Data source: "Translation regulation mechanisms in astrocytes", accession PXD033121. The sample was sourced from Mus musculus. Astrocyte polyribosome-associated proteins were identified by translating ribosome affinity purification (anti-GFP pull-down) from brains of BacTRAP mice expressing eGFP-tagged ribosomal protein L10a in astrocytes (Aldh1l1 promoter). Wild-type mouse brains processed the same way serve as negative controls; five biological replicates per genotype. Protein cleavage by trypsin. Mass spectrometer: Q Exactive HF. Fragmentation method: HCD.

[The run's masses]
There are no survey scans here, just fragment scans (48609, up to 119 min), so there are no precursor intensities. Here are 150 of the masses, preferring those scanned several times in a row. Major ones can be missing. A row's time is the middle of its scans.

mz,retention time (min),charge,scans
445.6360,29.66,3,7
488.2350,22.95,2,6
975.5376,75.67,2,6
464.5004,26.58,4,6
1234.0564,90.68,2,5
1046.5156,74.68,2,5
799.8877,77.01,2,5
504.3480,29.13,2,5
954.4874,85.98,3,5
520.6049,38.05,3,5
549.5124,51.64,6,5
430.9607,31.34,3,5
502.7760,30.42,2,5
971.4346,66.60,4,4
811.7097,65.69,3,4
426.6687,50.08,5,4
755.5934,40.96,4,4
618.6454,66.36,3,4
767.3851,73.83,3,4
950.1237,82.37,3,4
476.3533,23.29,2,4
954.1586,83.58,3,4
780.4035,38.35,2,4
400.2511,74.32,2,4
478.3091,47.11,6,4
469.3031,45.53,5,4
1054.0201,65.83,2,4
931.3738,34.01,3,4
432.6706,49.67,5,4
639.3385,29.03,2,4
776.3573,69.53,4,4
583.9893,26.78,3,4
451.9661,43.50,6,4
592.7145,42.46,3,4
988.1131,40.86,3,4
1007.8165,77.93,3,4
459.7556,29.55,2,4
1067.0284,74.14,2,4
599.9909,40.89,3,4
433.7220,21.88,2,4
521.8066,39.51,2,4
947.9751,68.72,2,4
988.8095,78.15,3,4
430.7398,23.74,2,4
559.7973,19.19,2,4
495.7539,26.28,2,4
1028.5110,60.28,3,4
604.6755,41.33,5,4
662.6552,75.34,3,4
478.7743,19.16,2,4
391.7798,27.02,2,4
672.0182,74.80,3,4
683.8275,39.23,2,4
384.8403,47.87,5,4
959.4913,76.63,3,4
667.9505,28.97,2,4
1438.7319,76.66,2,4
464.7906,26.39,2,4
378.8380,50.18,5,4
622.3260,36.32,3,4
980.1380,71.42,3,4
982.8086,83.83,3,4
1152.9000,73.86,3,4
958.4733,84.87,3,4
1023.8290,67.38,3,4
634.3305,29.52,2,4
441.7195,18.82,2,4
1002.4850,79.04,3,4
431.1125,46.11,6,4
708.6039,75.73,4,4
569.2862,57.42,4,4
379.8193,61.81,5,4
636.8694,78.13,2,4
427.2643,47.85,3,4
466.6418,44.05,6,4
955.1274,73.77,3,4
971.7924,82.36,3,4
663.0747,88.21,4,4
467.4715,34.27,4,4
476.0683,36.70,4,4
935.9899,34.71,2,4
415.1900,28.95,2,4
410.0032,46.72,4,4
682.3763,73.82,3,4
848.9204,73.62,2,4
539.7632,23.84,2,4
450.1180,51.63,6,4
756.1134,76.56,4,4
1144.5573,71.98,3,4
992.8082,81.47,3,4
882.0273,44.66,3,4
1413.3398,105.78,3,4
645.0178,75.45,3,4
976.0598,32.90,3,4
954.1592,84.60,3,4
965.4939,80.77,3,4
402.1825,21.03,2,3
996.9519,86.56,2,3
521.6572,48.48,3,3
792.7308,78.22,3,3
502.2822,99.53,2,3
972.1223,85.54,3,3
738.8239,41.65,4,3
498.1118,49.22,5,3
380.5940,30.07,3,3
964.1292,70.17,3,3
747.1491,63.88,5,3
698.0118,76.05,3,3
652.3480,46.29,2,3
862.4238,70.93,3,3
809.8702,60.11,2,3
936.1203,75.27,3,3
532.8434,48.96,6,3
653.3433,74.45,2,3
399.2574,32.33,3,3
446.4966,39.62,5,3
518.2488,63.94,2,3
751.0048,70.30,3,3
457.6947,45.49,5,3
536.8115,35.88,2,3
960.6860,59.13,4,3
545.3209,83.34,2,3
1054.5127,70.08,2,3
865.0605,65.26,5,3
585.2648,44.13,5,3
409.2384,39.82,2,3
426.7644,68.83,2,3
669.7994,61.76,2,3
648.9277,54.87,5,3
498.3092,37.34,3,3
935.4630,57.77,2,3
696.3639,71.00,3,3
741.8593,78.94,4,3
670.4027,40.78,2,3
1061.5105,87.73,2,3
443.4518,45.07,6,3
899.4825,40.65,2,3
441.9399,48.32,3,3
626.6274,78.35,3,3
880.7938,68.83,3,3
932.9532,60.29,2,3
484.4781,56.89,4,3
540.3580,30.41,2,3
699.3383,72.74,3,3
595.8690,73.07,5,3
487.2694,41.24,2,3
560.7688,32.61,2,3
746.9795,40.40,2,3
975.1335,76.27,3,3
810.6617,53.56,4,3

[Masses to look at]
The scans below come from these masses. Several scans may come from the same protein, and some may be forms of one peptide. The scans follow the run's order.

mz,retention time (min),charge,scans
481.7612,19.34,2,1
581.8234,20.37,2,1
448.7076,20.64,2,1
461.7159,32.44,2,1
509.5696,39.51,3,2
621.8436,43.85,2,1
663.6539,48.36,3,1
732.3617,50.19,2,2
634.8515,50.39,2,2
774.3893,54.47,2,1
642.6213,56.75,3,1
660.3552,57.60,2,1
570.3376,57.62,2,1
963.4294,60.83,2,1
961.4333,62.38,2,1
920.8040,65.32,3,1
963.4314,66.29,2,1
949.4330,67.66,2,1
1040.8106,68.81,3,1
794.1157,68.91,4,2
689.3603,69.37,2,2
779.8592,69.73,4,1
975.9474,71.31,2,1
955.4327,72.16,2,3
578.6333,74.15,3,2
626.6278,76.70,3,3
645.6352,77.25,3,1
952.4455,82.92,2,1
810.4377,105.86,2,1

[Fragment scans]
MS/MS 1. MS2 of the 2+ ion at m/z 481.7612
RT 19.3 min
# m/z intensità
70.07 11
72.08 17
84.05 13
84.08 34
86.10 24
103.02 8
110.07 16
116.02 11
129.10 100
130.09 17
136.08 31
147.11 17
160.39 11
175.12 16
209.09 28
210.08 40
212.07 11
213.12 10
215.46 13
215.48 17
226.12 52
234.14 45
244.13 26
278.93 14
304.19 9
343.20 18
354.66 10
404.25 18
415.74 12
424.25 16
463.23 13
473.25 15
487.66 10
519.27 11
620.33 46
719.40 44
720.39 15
Best match: DKVTDGISK 0.99
Identified fragments:
mz,ion
72.08,imm(V)
84.08,imm(K-17)
86.10,imm(L/I)
129.10,y1-18
130.09,y1-17
147.11,y1
226.12,b2-18
234.14,y2
244.13,b2
343.20,b3
404.25,y4
415.74,y8-17^2
424.25,y8^2
473.25,p-17^2
519.27,y5
620.33,y6
719.40,y7

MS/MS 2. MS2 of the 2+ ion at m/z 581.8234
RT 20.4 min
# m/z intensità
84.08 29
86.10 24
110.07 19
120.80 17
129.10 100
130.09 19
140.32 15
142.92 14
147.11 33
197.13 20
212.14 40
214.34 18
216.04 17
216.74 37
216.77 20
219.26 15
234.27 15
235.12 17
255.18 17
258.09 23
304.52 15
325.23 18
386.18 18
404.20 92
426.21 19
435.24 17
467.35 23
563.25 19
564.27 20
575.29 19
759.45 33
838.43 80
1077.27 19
Best match: (+26)-IGKPHTVPC(cam)K 0.35
Identified fragments:
mz,ion
84.08,imm(K-17)
86.10,imm(L/I)
110.07,imm(H)
129.10,y1-18
130.09,y1-17
147.11,y1
197.13,b2
325.23,b3
386.18,y3-18
404.20,y3
435.24,int. PHTV
759.45,b7
838.43,y7

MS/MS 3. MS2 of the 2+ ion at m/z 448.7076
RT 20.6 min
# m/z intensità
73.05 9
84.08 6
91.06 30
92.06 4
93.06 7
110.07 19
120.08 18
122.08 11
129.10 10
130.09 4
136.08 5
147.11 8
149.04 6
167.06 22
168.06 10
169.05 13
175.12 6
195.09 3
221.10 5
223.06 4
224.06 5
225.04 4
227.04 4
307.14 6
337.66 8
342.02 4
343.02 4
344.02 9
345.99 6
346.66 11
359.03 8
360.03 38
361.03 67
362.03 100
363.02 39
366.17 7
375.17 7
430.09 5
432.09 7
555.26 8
Best match: FGHTFC(cam)K 0.98
Identified fragments:
mz,ion
84.08,imm(K-17)
110.07,imm(H)
120.08,imm(F)
129.10,y1-18
130.09,y1-17
147.11,y1
307.14,y2
337.66,y5-18^2
346.66,y5^2
366.17,y6-18^2
375.17,y6^2
555.26,y4

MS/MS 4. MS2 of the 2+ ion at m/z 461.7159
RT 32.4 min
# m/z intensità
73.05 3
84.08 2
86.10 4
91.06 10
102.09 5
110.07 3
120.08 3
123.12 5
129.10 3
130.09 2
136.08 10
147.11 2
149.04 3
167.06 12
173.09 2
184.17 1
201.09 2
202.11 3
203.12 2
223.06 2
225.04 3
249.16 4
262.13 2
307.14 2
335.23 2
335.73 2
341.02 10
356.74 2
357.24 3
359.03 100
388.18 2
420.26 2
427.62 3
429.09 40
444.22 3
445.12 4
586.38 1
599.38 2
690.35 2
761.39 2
Best match: no peptide assigned

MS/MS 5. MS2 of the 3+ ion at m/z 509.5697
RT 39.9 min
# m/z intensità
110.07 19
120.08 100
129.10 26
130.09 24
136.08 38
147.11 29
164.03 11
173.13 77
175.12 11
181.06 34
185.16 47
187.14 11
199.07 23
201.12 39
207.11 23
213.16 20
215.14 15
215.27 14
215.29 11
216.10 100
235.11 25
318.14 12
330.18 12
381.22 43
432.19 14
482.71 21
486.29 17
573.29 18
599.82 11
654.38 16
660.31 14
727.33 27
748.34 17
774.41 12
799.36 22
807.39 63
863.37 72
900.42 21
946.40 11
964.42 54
Best match: SQFSLTN(deam)GM(ox)YPHK 0.99
Identified fragments:
mz,ion
110.07,imm(H)
120.08,imm(F)
129.10,y1-18
130.09,y1-17
136.08,imm(Y)
147.11,y1
173.13,int. SL-28
187.14,int. LT-28
199.07,b2-17
201.12,int. SL
207.11,int. FS-28
215.14,int. LT
216.10,b2
235.11,int. FS
381.22,y3
432.19,y7^2
482.71,y8^2
748.34,y6
863.37,y7
900.42,y8-64
946.40,y8-18
964.42,y8

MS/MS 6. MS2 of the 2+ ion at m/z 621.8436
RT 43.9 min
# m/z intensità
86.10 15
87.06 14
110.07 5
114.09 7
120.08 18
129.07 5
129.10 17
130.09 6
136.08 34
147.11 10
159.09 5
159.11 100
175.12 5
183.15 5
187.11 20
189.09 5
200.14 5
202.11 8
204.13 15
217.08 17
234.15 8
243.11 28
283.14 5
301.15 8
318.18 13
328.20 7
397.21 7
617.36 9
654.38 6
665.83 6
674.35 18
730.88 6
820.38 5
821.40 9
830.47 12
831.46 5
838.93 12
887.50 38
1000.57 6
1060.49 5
Best match: AGNLGGGVVTIER 0.99
Identified fragments:
mz,ion
86.10,imm(L/I)
87.06,imm(N)
129.07,b2
175.12,y1
243.11,b3
617.36,y5
830.47,y8
887.50,y9

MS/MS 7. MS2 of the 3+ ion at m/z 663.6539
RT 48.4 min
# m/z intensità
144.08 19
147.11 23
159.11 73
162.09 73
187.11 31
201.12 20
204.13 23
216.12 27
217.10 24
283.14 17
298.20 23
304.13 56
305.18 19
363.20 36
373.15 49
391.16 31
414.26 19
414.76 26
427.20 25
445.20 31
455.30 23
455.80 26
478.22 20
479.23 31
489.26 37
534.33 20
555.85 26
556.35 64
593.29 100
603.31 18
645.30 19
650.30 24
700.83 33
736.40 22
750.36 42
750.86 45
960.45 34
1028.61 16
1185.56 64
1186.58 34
Best match: (ac)-FNSVVTNPQGHYNPSTGK 0.85
Identified fragments:
mz,ion
147.11,y1
162.09,a1
187.11,y2-17
201.12,int. VT
204.13,y2
283.14,int. PQG
304.13,b2
305.18,y3
373.15,b3-18
391.16,b3
489.26,y5
593.29,y11^2
603.31,y6
650.30,y12^2
700.83,y13^2
750.36,y14^2
750.86,y14^2 iso1
960.45,y9
1185.56,y11

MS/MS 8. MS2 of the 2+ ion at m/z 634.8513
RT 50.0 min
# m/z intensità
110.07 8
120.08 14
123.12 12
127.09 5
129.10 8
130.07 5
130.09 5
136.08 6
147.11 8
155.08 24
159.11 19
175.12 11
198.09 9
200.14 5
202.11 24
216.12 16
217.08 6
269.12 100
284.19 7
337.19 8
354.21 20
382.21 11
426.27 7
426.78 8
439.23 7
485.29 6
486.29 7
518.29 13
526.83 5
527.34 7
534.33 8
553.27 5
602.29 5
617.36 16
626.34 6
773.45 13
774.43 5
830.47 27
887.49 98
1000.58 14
Against scan 6, the neutral mass is about 26.02 Da heavier. The peaks in common include that scan's y1, y5, y8 and y9. Moved by the same mass: scan 6's b2 to 155.08, b3 to 269.12.
Best match: (+26)-AGNLGGGVVTIER 0.90
Identified fragments:
mz,ion
127.09,a2
155.08,b2
175.12,y1
269.12,b3
354.21,a4
382.21,b4
439.23,b5
518.29,y4
553.27,b7
617.36,y5
626.34,p-17^2
773.45,y7
830.47,y8
887.49,y9
1000.58,y10

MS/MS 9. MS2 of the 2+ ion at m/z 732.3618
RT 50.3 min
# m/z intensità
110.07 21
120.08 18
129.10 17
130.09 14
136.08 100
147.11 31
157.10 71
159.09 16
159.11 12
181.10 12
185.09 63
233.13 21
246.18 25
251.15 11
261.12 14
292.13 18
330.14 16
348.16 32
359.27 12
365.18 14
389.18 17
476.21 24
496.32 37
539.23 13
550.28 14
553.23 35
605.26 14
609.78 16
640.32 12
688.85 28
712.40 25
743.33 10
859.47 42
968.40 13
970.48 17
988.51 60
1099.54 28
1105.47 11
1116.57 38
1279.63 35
Best match: SPYQEFTDHLVK 0.99
Identified fragments:
mz,ion
110.07,imm(H)
120.08,imm(F)
129.10,y1-18
130.09,y1-17
136.08,imm(Y)
147.11,y1
157.10,a2
185.09,b2
233.13,int. PY-28
246.18,y2
251.15,int. HL
261.12,int. PY
292.13,int. YQ
330.14,b3-18
348.16,b3
359.27,y3
389.18,int. PYQ
476.21,b4
496.32,y4
550.28,y9-17^2
553.23,b9^2
605.26,b5
609.78,b10^2
640.32,y10^2
688.85,y11^2
712.40,y6
859.47,y7
968.40,b8
988.51,y8
1099.54,y9-17
1105.47,b9
1116.57,y9
1279.63,y10

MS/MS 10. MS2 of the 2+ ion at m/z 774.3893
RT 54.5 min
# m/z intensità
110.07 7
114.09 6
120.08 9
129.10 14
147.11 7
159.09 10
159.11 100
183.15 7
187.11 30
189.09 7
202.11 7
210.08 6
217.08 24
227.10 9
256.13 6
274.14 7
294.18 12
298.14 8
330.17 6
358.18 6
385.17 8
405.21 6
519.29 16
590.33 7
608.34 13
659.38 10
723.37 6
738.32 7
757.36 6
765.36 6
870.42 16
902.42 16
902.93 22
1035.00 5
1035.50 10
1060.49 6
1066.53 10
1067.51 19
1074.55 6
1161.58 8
Best match: (ac)-TTAASGDLAQAPGAFK 0.35
Identified fragments:
mz,ion
120.08,imm(F)
129.10,y1-18
147.11,y1
227.10,b2-18
294.18,y2
298.14,b3-18
405.21,y4-17
519.29,y5
590.33,y6
1074.55,y11
1161.58,y12

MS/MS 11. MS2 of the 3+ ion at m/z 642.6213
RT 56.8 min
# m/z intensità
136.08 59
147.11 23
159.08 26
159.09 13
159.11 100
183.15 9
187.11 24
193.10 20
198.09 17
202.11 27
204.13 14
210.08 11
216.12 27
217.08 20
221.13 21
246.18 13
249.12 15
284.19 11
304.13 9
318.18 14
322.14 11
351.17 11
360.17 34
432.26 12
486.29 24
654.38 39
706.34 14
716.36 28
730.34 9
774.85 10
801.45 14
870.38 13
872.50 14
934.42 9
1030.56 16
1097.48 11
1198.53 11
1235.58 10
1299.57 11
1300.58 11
Best match: ASGYTFTTYW(diox)M(ox)HWVK 0.80 or ASGYTFTTYW(diox)MH(ox)WVK 0.05
The doubt is over which residue is modified.
Identified fragments (first sequence):
mz,ion
136.08,imm(Y)
147.11,y1
159.08,b2
159.09,imm(W)
198.09,b3-18
246.18,y2
304.13,int. GYT-18
322.14,int. GYT
432.26,y3
716.36,y5
934.42,y6
1097.48,y7
1198.53,y8
1235.58,y9-64
1299.57,y9

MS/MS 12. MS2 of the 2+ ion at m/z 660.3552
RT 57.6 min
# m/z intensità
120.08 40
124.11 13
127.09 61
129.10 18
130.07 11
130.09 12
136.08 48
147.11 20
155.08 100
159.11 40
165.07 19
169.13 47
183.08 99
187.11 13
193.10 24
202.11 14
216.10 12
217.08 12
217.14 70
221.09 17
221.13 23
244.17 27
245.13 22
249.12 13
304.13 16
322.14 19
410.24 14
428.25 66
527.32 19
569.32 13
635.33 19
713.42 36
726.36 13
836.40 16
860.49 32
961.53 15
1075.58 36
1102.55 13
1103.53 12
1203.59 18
Best match: IMNTFSVVPSPK 0.99
Identified fragments:
mz,ion
120.08,imm(F)
129.10,y1-18
130.09,y1-17
147.11,y1
217.14,a2
244.17,y2
245.13,b2
410.24,y4-18
428.25,y4
527.32,y5
713.42,y7
860.49,y8
961.53,y9
1075.58,y10

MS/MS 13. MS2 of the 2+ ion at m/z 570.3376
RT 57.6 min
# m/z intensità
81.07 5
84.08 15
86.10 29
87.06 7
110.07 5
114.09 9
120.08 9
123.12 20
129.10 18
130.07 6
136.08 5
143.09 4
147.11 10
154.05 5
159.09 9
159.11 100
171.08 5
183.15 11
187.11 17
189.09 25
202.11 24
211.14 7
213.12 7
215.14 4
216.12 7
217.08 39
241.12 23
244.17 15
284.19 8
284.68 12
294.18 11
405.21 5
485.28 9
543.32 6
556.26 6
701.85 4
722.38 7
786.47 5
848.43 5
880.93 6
Best match: (+26)-VDISDVKIPK 0.65
Identified fragments:
mz,ion
84.08,imm(K-17)
86.10,imm(L/I)
129.10,y1-18
147.11,y1
213.12,a2
241.12,b2
244.17,y2
556.26,b5
786.47,y7

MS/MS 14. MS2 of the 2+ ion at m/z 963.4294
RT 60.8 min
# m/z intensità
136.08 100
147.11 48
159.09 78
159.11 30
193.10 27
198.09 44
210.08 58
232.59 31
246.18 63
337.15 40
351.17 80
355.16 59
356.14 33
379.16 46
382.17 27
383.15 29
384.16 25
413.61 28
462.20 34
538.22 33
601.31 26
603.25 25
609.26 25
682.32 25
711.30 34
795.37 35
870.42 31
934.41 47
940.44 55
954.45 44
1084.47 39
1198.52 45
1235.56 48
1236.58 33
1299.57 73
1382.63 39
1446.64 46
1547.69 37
Best match: ASGYTFTTYWM(ox)HW(diox)VK 0.80 or ASGYTFTTYW(ox)MHW(diox)VK 0.05
The doubt is over which residue is modified.
Identified fragments (first sequence):
mz,ion
136.08,imm(Y)
147.11,y1
159.09,imm(W)
198.09,b3-18
246.18,y2
351.17,a4
356.14,int. HW(diox)
379.16,b4
462.20,b5-18
601.31,y4
609.26,b6-18
870.42,y6-64
934.41,y6
1198.52,y8
1299.57,y9
1446.64,y10
1547.69,y11

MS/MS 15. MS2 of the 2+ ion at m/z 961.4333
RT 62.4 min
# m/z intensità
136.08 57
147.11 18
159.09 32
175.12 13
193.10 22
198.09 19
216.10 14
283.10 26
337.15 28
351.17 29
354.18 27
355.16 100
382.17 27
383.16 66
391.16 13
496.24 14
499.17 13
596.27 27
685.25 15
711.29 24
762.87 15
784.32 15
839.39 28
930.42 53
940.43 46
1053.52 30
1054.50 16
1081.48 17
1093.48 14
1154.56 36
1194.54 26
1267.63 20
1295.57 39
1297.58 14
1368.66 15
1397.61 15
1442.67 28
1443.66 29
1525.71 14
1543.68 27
Best match: unassigned

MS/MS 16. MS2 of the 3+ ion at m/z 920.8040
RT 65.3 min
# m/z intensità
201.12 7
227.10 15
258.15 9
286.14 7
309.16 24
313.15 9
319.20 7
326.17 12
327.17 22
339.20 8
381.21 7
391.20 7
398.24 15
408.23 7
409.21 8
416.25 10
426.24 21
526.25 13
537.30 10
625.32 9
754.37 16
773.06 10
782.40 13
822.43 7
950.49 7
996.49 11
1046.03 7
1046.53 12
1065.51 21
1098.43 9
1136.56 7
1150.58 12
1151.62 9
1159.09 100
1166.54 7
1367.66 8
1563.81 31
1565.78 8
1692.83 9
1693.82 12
Best match: GLSSVPEVAEVEPTTKADQGLDFAATK 0.90
Identified fragments:
mz,ion
201.12,int. LS
227.10,int. PE
258.15,b3
286.14,int. GLD
319.20,y3
326.17,int. VPE
327.17,b4-18
391.20,int. FAAT
426.24,b5-18
526.25,int. PEVAE
537.30,y5
625.32,int. PEVAEV
782.40,y15^2
822.43,y8
950.49,y9
996.49,y19^2
1046.03,y20^2
1046.53,b21-17^2
1065.51,y10
1136.56,y11
1150.58,y22-17^2
1159.09,y22^2
1563.81,y15
1692.83,y16

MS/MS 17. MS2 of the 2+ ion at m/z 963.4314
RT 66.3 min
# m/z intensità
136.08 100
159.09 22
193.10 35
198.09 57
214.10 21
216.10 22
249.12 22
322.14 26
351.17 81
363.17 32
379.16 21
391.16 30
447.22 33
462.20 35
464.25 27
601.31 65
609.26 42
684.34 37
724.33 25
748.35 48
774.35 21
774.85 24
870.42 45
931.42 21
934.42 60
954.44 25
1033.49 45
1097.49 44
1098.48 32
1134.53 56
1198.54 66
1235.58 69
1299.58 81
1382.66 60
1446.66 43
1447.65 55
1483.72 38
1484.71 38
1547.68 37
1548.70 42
Best match: ASGYTFTTYWM(ox)HW(diox)VK 0.85
Identified fragments:
mz,ion
136.08,imm(Y)
159.09,imm(W)
198.09,b3-18
216.10,b3
249.12,int. TF
322.14,int. GYT
351.17,a4
379.16,b4
447.22,y3-17
462.20,b5-18
464.25,y3
601.31,y4
609.26,b6-18
684.34,y5-64
748.35,y5
774.35,y11^2
774.85,y11^2 iso1
870.42,y6-64
934.42,y6
1033.49,y7-64
1097.49,y7
1134.53,y8-64
1198.54,y8
1235.58,y9-64
1299.58,y9
1382.66,y10-64
1446.66,y10

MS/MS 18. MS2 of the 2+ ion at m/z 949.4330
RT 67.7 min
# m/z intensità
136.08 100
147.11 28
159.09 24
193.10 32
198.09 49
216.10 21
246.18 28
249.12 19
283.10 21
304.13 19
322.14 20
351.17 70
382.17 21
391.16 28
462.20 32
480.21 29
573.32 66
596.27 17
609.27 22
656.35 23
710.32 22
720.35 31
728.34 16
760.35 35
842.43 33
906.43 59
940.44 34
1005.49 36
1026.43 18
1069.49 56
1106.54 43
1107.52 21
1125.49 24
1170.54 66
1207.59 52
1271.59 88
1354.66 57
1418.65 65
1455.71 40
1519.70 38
Compared with scan 17, the neutral mass is about 28.00 Da lighter. Shared peaks include that scan's b3. Shifted by that mass: that scan's y4 to 573.32, y5 to 720.35, y6 to 906.43, y7 to 1069.49, y8 to 1170.54.
Best match: ASGYTFTTYWM(ox)HW(kyn)VK 0.85
Identified fragments:
mz,ion
136.08,imm(Y)
147.11,y1
159.09,imm(W)
198.09,b3-18
216.10,b3
246.18,y2
249.12,int. TF
304.13,int. GYT-18
322.14,int. GYT
462.20,b5-18
480.21,b5
573.32,y4
609.27,b6-18
656.35,y5-64
710.32,b7-18
720.35,y5
728.34,b7
760.35,y11^2
906.43,y6
940.44,p-18^2
1069.49,y7
1106.54,y8-64
1170.54,y8
1207.59,y9-64
1271.59,y9
1354.66,y10-64
1418.65,y10
1455.71,y11-64
1519.70,y11

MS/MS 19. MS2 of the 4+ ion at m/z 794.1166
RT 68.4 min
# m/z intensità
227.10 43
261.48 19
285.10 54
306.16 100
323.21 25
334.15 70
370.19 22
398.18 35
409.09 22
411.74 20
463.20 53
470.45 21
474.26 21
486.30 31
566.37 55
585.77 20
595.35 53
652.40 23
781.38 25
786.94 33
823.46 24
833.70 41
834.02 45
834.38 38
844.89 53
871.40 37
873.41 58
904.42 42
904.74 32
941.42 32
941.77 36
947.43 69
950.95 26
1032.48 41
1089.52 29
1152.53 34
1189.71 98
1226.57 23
Best match: FWEVISDEHGIDPTGTYHGDSDLQLE(cam)R 0.25
Identified fragments:
mz,ion
306.16,a2
334.15,b2
463.20,b3
474.26,y3
833.70,y22^3
871.40,y23^3
873.41,y15^2
904.42,y24^3
947.43,y25^3
1032.48,y8
1089.52,y9
1226.57,y10

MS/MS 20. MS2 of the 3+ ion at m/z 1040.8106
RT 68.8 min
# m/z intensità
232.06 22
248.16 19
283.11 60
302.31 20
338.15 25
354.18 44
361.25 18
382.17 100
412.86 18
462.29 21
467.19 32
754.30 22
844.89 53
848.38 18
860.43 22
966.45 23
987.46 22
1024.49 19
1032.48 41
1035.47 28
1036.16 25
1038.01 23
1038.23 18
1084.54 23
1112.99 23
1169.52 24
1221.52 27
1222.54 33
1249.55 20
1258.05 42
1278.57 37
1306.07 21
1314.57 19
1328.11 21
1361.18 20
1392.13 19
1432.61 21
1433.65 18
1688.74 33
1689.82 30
Best match: FW(kyn)EVISDEHGIDPTGTYHGDSDLQLER 0.40
Identified fragments:
mz,ion
338.15,b2
467.19,b3
844.89,y15^2
860.43,y7
987.46,y18^2
1032.48,y9
1169.52,y21-17^2
1221.52,y22^2
1314.57,y11-18
1392.13,y25^2
1432.61,b12
1433.65,y12
1688.74,y15

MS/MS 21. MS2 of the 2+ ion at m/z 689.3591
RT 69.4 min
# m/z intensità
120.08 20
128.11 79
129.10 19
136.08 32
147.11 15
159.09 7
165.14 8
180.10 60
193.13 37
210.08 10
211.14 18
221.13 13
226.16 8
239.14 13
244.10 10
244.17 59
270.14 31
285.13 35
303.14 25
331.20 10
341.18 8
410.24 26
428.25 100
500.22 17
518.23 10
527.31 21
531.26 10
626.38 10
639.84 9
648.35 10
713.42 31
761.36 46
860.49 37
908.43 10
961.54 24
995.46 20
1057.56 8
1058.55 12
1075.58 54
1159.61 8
Relative to scan 12, the neutral mass is about 58.01 Da heavier. The peaks in common include that scan's y1, y2, y4, y5, y7, y8, y9 and y10. Moved by the same mass: scan 12's b2 to 303.14.
Best match: (ac)-IM(ox)NTFSVVPSPK 0.85
Identified fragments:
mz,ion
120.08,imm(F)
128.11,a1
129.10,y1-18
147.11,y1
226.16,y2-18
239.14,b2-64
244.17,y2
285.13,b2-18
303.14,b2
331.20,y3
410.24,y4-18
428.25,y4
500.22,b4-18
518.23,b4
527.31,y5
626.38,y6
713.42,y7
860.49,y8
961.54,y9
1057.56,y10-18
1058.55,y10-17
1075.58,y10

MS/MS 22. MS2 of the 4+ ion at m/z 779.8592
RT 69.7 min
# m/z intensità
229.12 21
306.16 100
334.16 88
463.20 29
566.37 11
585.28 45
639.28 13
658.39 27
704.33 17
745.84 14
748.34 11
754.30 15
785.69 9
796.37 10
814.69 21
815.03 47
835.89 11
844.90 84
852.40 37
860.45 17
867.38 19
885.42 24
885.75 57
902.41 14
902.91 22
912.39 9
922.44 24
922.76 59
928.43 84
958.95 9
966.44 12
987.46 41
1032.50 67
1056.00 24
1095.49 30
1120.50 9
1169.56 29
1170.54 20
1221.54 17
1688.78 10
Best match: FWEVISDEHGIDPTGTYHGDSDLQLER 0.99
Identified fragments:
mz,ion
229.12,int. EV
306.16,a2
334.16,b2
463.20,b3
585.28,y10^2
658.39,y5
704.33,y19^3
745.84,y13^2
785.69,y21^3
796.37,y14^2
814.69,y22^3
815.03,y22^3 iso1
835.89,y15-18^2
844.90,y15^2
852.40,y23^3
860.45,y7
885.42,y24^3
885.75,y24^3 iso1
902.41,y16^2
902.91,y16^2 iso1
928.43,y25^3
958.95,y17^2
987.46,y18^2
1032.50,y9
1056.00,y19^2
1120.50,y20^2
1169.56,y10
1221.54,y22^2
1688.78,y15

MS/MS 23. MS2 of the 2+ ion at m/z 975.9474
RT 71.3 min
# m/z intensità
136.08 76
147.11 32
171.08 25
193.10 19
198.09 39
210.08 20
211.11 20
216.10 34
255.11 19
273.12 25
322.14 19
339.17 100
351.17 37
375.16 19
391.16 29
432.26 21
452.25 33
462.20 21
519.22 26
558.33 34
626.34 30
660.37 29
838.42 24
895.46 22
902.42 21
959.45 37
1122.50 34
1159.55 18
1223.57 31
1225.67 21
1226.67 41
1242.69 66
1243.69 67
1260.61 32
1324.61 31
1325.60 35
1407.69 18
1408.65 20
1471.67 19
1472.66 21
Compared with scan 17, this peptide measures about 25.03 Da heavier. Shared peaks include that scan's b3. Shifted by that mass: that scan's y4 to 626.34, y6 to 959.45, y7 to 1122.50, y8 to 1223.57, y9 to 1324.61.
Best match: ASGYTFTTYWM(ox)H(cam)WVK 0.65 or ASGYTFTTYW(ox)MH(cam)WVK 0.10
The doubt is over which residue is modified.
Identified fragments (first sequence):
mz,ion
136.08,imm(Y)
147.11,y1
198.09,b3-18
216.10,b3
322.14,int. GYT
432.26,y3
462.20,b5-18
626.34,y4
895.46,y6-64
959.45,y6
1122.50,y7
1223.57,y8
1260.61,y9-64
1324.61,y9
1407.69,y10-64
1471.67,y10

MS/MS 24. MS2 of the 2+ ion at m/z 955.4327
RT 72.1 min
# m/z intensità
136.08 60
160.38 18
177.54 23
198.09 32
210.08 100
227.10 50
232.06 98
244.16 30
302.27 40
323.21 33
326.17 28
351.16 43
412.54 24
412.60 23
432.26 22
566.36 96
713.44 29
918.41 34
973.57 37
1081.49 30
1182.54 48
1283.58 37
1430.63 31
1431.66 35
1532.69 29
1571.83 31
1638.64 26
Best match: ASGYTFTTYWM(diox)HWVK 0.30 or ASGYTFTTYW(diox)MHWVK 0.10
The doubt is over which residue is modified.
Identified fragments (first sequence):
mz,ion
136.08,imm(Y)
198.09,b3-18
432.26,y3
918.41,y6
1081.49,y7
1182.54,y8
1283.58,y9
1430.63,y10

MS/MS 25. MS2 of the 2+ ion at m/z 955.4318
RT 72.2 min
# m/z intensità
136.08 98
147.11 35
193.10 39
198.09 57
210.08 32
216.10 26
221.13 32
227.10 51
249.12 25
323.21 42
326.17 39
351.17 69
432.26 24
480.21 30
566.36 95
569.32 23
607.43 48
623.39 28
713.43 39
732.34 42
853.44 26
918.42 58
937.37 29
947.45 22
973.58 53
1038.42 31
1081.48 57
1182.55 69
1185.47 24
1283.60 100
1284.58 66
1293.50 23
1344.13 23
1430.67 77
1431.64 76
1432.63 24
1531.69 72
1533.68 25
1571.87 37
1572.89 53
Against scan 17, the neutral mass is about 16.00 Da lighter. The peaks in common include scan 17's b3. Shifted by that mass: scan 17's y5 to 732.34, y6 to 918.42, y7 to 1081.48, y8 to 1182.55, y9 to 1283.60.
Best match: ASGYTFTTYWM(diox)HWVK 0.85 or ASGYTFTTYW(diox)MHWVK 0.05
The doubt is over which residue is modified.
Identified fragments (first sequence):
mz,ion
136.08,imm(Y)
147.11,y1
198.09,b3-18
216.10,b3
221.13,int. TF-28
249.12,int. TF
432.26,y3
480.21,b5
569.32,y4
732.34,y5
918.42,y6
1081.48,y7
1182.55,y8
1283.60,y9
1430.67,y10
1531.69,y11

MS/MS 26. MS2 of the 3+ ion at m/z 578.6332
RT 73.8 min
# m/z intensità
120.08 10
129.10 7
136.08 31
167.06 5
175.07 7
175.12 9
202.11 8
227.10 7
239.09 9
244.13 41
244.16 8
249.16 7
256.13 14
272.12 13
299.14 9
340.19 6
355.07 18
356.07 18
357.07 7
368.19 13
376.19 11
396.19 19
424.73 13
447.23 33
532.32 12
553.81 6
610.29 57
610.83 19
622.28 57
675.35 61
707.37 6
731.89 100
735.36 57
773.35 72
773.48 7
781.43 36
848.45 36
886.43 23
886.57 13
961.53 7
Best match: YKGHTADLLDLSWSK 0.60
Identified fragments:
mz,ion
129.10,y1-18
136.08,imm(Y)
368.19,y6^2
424.73,y7^2
735.36,y6
773.35,b7
848.45,y7
886.43,b8
961.53,y8

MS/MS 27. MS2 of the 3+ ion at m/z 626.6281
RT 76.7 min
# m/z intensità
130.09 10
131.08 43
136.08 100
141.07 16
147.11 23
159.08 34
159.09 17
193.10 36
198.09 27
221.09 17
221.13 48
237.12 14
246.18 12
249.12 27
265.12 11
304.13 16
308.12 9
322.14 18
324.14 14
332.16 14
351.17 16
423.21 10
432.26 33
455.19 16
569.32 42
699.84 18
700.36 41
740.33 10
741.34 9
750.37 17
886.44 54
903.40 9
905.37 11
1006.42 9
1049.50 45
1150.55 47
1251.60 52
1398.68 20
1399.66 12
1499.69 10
Against scan 25, the neutral mass is about 31.99 Da lighter. Shared peaks include scan 25's y1, y3 and y4. Moved by the same mass: that scan's y5 to 700.36, y6 to 886.44, y7 to 1049.50, y8 to 1150.55, y9 to 1251.60.
Best match: ASGYTFTTYWMHWVK 0.99
Identified fragments:
mz,ion
130.09,y1-17
131.08,a2
136.08,imm(Y)
141.07,b2-18
147.11,y1
159.08,b2
159.09,imm(W)
193.10,int. GY-28
198.09,b3-18
221.09,int. GY
221.13,int. TF-28
237.12,int. YT-28
246.18,y2
249.12,int. TF
265.12,int. YT
304.13,int. GYT-18
308.12,int. SGY
322.14,int. GYT
324.14,int. HW
432.26,y3
455.19,int. WMH
569.32,y4
699.84,y10^2
700.36,y5
750.37,y11^2
886.44,y6
1049.50,y7
1150.55,y8
1251.60,y9

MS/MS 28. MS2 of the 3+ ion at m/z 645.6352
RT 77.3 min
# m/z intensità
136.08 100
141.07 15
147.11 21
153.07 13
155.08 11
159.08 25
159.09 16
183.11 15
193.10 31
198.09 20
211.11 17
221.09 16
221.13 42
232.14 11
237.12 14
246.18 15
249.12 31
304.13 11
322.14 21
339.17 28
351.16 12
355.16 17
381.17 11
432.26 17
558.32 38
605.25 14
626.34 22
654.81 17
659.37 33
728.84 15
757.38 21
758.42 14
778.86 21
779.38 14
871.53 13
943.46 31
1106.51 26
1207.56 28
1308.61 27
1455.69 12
Compared with scan 27, this peptide measures about 57.02 Da heavier. Recurring here: scan 27's b2, y1, y2 and y3. Shifted by that mass: scan 27's y4 to 626.34, y5 to 757.38, y6 to 943.46, y7 to 1106.51, y8 to 1207.56.
Best match: ASGYTFTTYWMH(cam)WVK 0.90
Identified fragments:
mz,ion
136.08,imm(Y)
141.07,b2-18
147.11,y1
159.08,b2
159.09,imm(W)
193.10,int. GY-28
198.09,b3-18
221.09,int. GY
221.13,int. TF-28
246.18,y2
249.12,int. TF
304.13,int. GYT-18
322.14,int. GYT
381.17,int. H(cam)W
432.26,y3
626.34,y4
654.81,y9^2
757.38,y5
778.86,y11^2
943.46,y6
1106.51,y7
1207.56,y8
1308.61,y9
1455.69,y10

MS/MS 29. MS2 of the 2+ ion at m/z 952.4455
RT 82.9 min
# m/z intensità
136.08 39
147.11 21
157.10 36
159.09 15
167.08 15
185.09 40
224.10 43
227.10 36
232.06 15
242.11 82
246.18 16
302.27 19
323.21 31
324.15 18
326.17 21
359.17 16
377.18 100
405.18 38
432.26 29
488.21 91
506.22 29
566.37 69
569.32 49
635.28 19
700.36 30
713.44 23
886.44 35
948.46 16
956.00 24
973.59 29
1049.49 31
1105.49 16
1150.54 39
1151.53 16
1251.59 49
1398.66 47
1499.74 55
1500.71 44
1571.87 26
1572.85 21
Against scan 27, the neutral mass is about 26.01 Da heavier. Shared peaks include that scan's y2, y3, y4, y5, y6, y7, y8 and y9. Shifted by that mass: scan 27's b2 to 185.09.
Best match: (+26)-ASGYTFTTYWMHWVK 0.90
Identified fragments:
mz,ion
136.08,imm(Y)
147.11,y1
157.10,a2
159.09,imm(W)
167.08,b2-18
185.09,b2
224.10,b3-18
242.11,b3
246.18,y2
324.15,int. HW
377.18,a4
405.18,b4
432.26,y3
488.21,b5-18
506.22,b5
569.32,y4
635.28,b6-18
700.36,y5
886.44,y6
1049.49,y7
1150.54,y8
1251.59,y9
1398.66,y10
1499.74,y11

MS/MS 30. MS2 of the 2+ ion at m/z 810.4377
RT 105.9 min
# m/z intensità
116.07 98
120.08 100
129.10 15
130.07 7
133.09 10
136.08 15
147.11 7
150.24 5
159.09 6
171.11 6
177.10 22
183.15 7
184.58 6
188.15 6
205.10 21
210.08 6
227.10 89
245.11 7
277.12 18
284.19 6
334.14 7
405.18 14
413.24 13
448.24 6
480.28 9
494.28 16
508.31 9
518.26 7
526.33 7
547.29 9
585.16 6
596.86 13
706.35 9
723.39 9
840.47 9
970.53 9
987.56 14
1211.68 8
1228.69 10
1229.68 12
Best match: (ac)-LKEIVTNFLAGFEP 0.80 or LK(ac)EIVTNFLAGFEP 0.05
The doubt is over which residue is modified.
Identified fragments (first sequence):
mz,ion
116.07,y1
120.08,imm(F)
177.10,int. GF-28
205.10,int. GF
227.10,y2-18
245.11,y2
277.12,int. FE
284.19,b2
334.14,int. GFE
405.18,int. AGFE
413.24,b3
494.28,b8^2
508.31,b4-18
526.33,b4
840.47,b7
970.53,b8-17
987.56,b8
1211.68,b11-17
1228.69,b11

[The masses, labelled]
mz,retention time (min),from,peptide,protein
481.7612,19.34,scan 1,DKVTDGISK,Map2
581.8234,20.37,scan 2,(+26)-IGKPHTVPC(cam)K (only a guess),"Rps2, if the peptide is right"
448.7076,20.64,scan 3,FGHTFC(cam)K,Pura
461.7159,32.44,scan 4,unknown,-
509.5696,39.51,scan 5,SQFSLTN(deam)GM(ox)YPHK,Rpl6
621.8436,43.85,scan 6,AGNLGGGVVTIER,Rpl22
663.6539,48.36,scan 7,(ac)-FNSVVTNPQGHYNPSTGK,C1qc
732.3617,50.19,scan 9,SPYQEFTDHLVK,Rps2
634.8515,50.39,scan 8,(+26)-AGNLGGGVVTIER,Rpl22
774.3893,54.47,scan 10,(ac)-TTAASGDLAQAPGAFK (only a guess),"Map2, if the peptide is right"
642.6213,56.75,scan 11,ASGYTFTTYW(diox)M(ox)HWVK (site uncertain),scFv 6H8
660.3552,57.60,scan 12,IMNTFSVVPSPK,Tubb4b (or a close relative)
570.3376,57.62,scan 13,(+26)-VDISDVKIPK (uncertain),"Rpl6, if the peptide is right"
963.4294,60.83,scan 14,ASGYTFTTYWM(ox)HW(diox)VK (site uncertain),scFv 6H8
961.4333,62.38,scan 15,unknown,-
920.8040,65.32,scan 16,GLSSVPEVAEVEPTTKADQGLDFAATK,Map2
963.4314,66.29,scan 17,ASGYTFTTYWM(ox)HW(diox)VK,scFv 6H8
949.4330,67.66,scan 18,ASGYTFTTYWM(ox)HW(kyn)VK,scFv 6H8
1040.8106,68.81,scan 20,FW(kyn)EVISDEHGIDPTGTYHGDSDLQLER (only a guess),"Tubb4b (or a close relative), if the peptide is right"
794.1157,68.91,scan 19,FWEVISDEHGIDPTGTYHGDSDLQLE(cam)R (only a guess),"Tubb4b (or a close relative), if the peptide is right"
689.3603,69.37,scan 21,(ac)-IM(ox)NTFSVVPSPK,Tubb4b (or a close relative)
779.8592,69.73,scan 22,FWEVISDEHGIDPTGTYHGDSDLQLER,Tubb4b (or a close relative)
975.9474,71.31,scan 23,ASGYTFTTYWM(ox)H(cam)WVK (uncertain),"scFv 6H8, if the peptide is right"
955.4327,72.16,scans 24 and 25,ASGYTFTTYWM(diox)HWVK (site uncertain),scFv 6H8
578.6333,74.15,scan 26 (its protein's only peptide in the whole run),YKGHTADLLDLSWSK (uncertain),"Wdr44, if the peptide is right (rests on one peptide)"
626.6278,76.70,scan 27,ASGYTFTTYWMHWVK,scFv 6H8
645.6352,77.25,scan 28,ASGYTFTTYWMH(cam)WVK,scFv 6H8
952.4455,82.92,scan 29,(+26)-ASGYTFTTYWMHWVK,scFv 6H8
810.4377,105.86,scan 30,(ac)-LKEIVTNFLAGFEP (site uncertain),Atp5f1a

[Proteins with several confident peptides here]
- Scans 1 and 16: 2 peptides of Microtubule-associated protein 2 (Map2, P20357). These scans cover residues 1020-1046 and 1530-1538 of its 1828 residues. Scan 10 may belong here too.
- Scans 12, 21 and 22: 2 peptides of Tubulin beta-4B chain (Tubb4b, P68372). These scans cover residues 20-46 and 163-174 of its 445 residues. Each could also come from a close relative. Scans 19 and 20 may belong here too.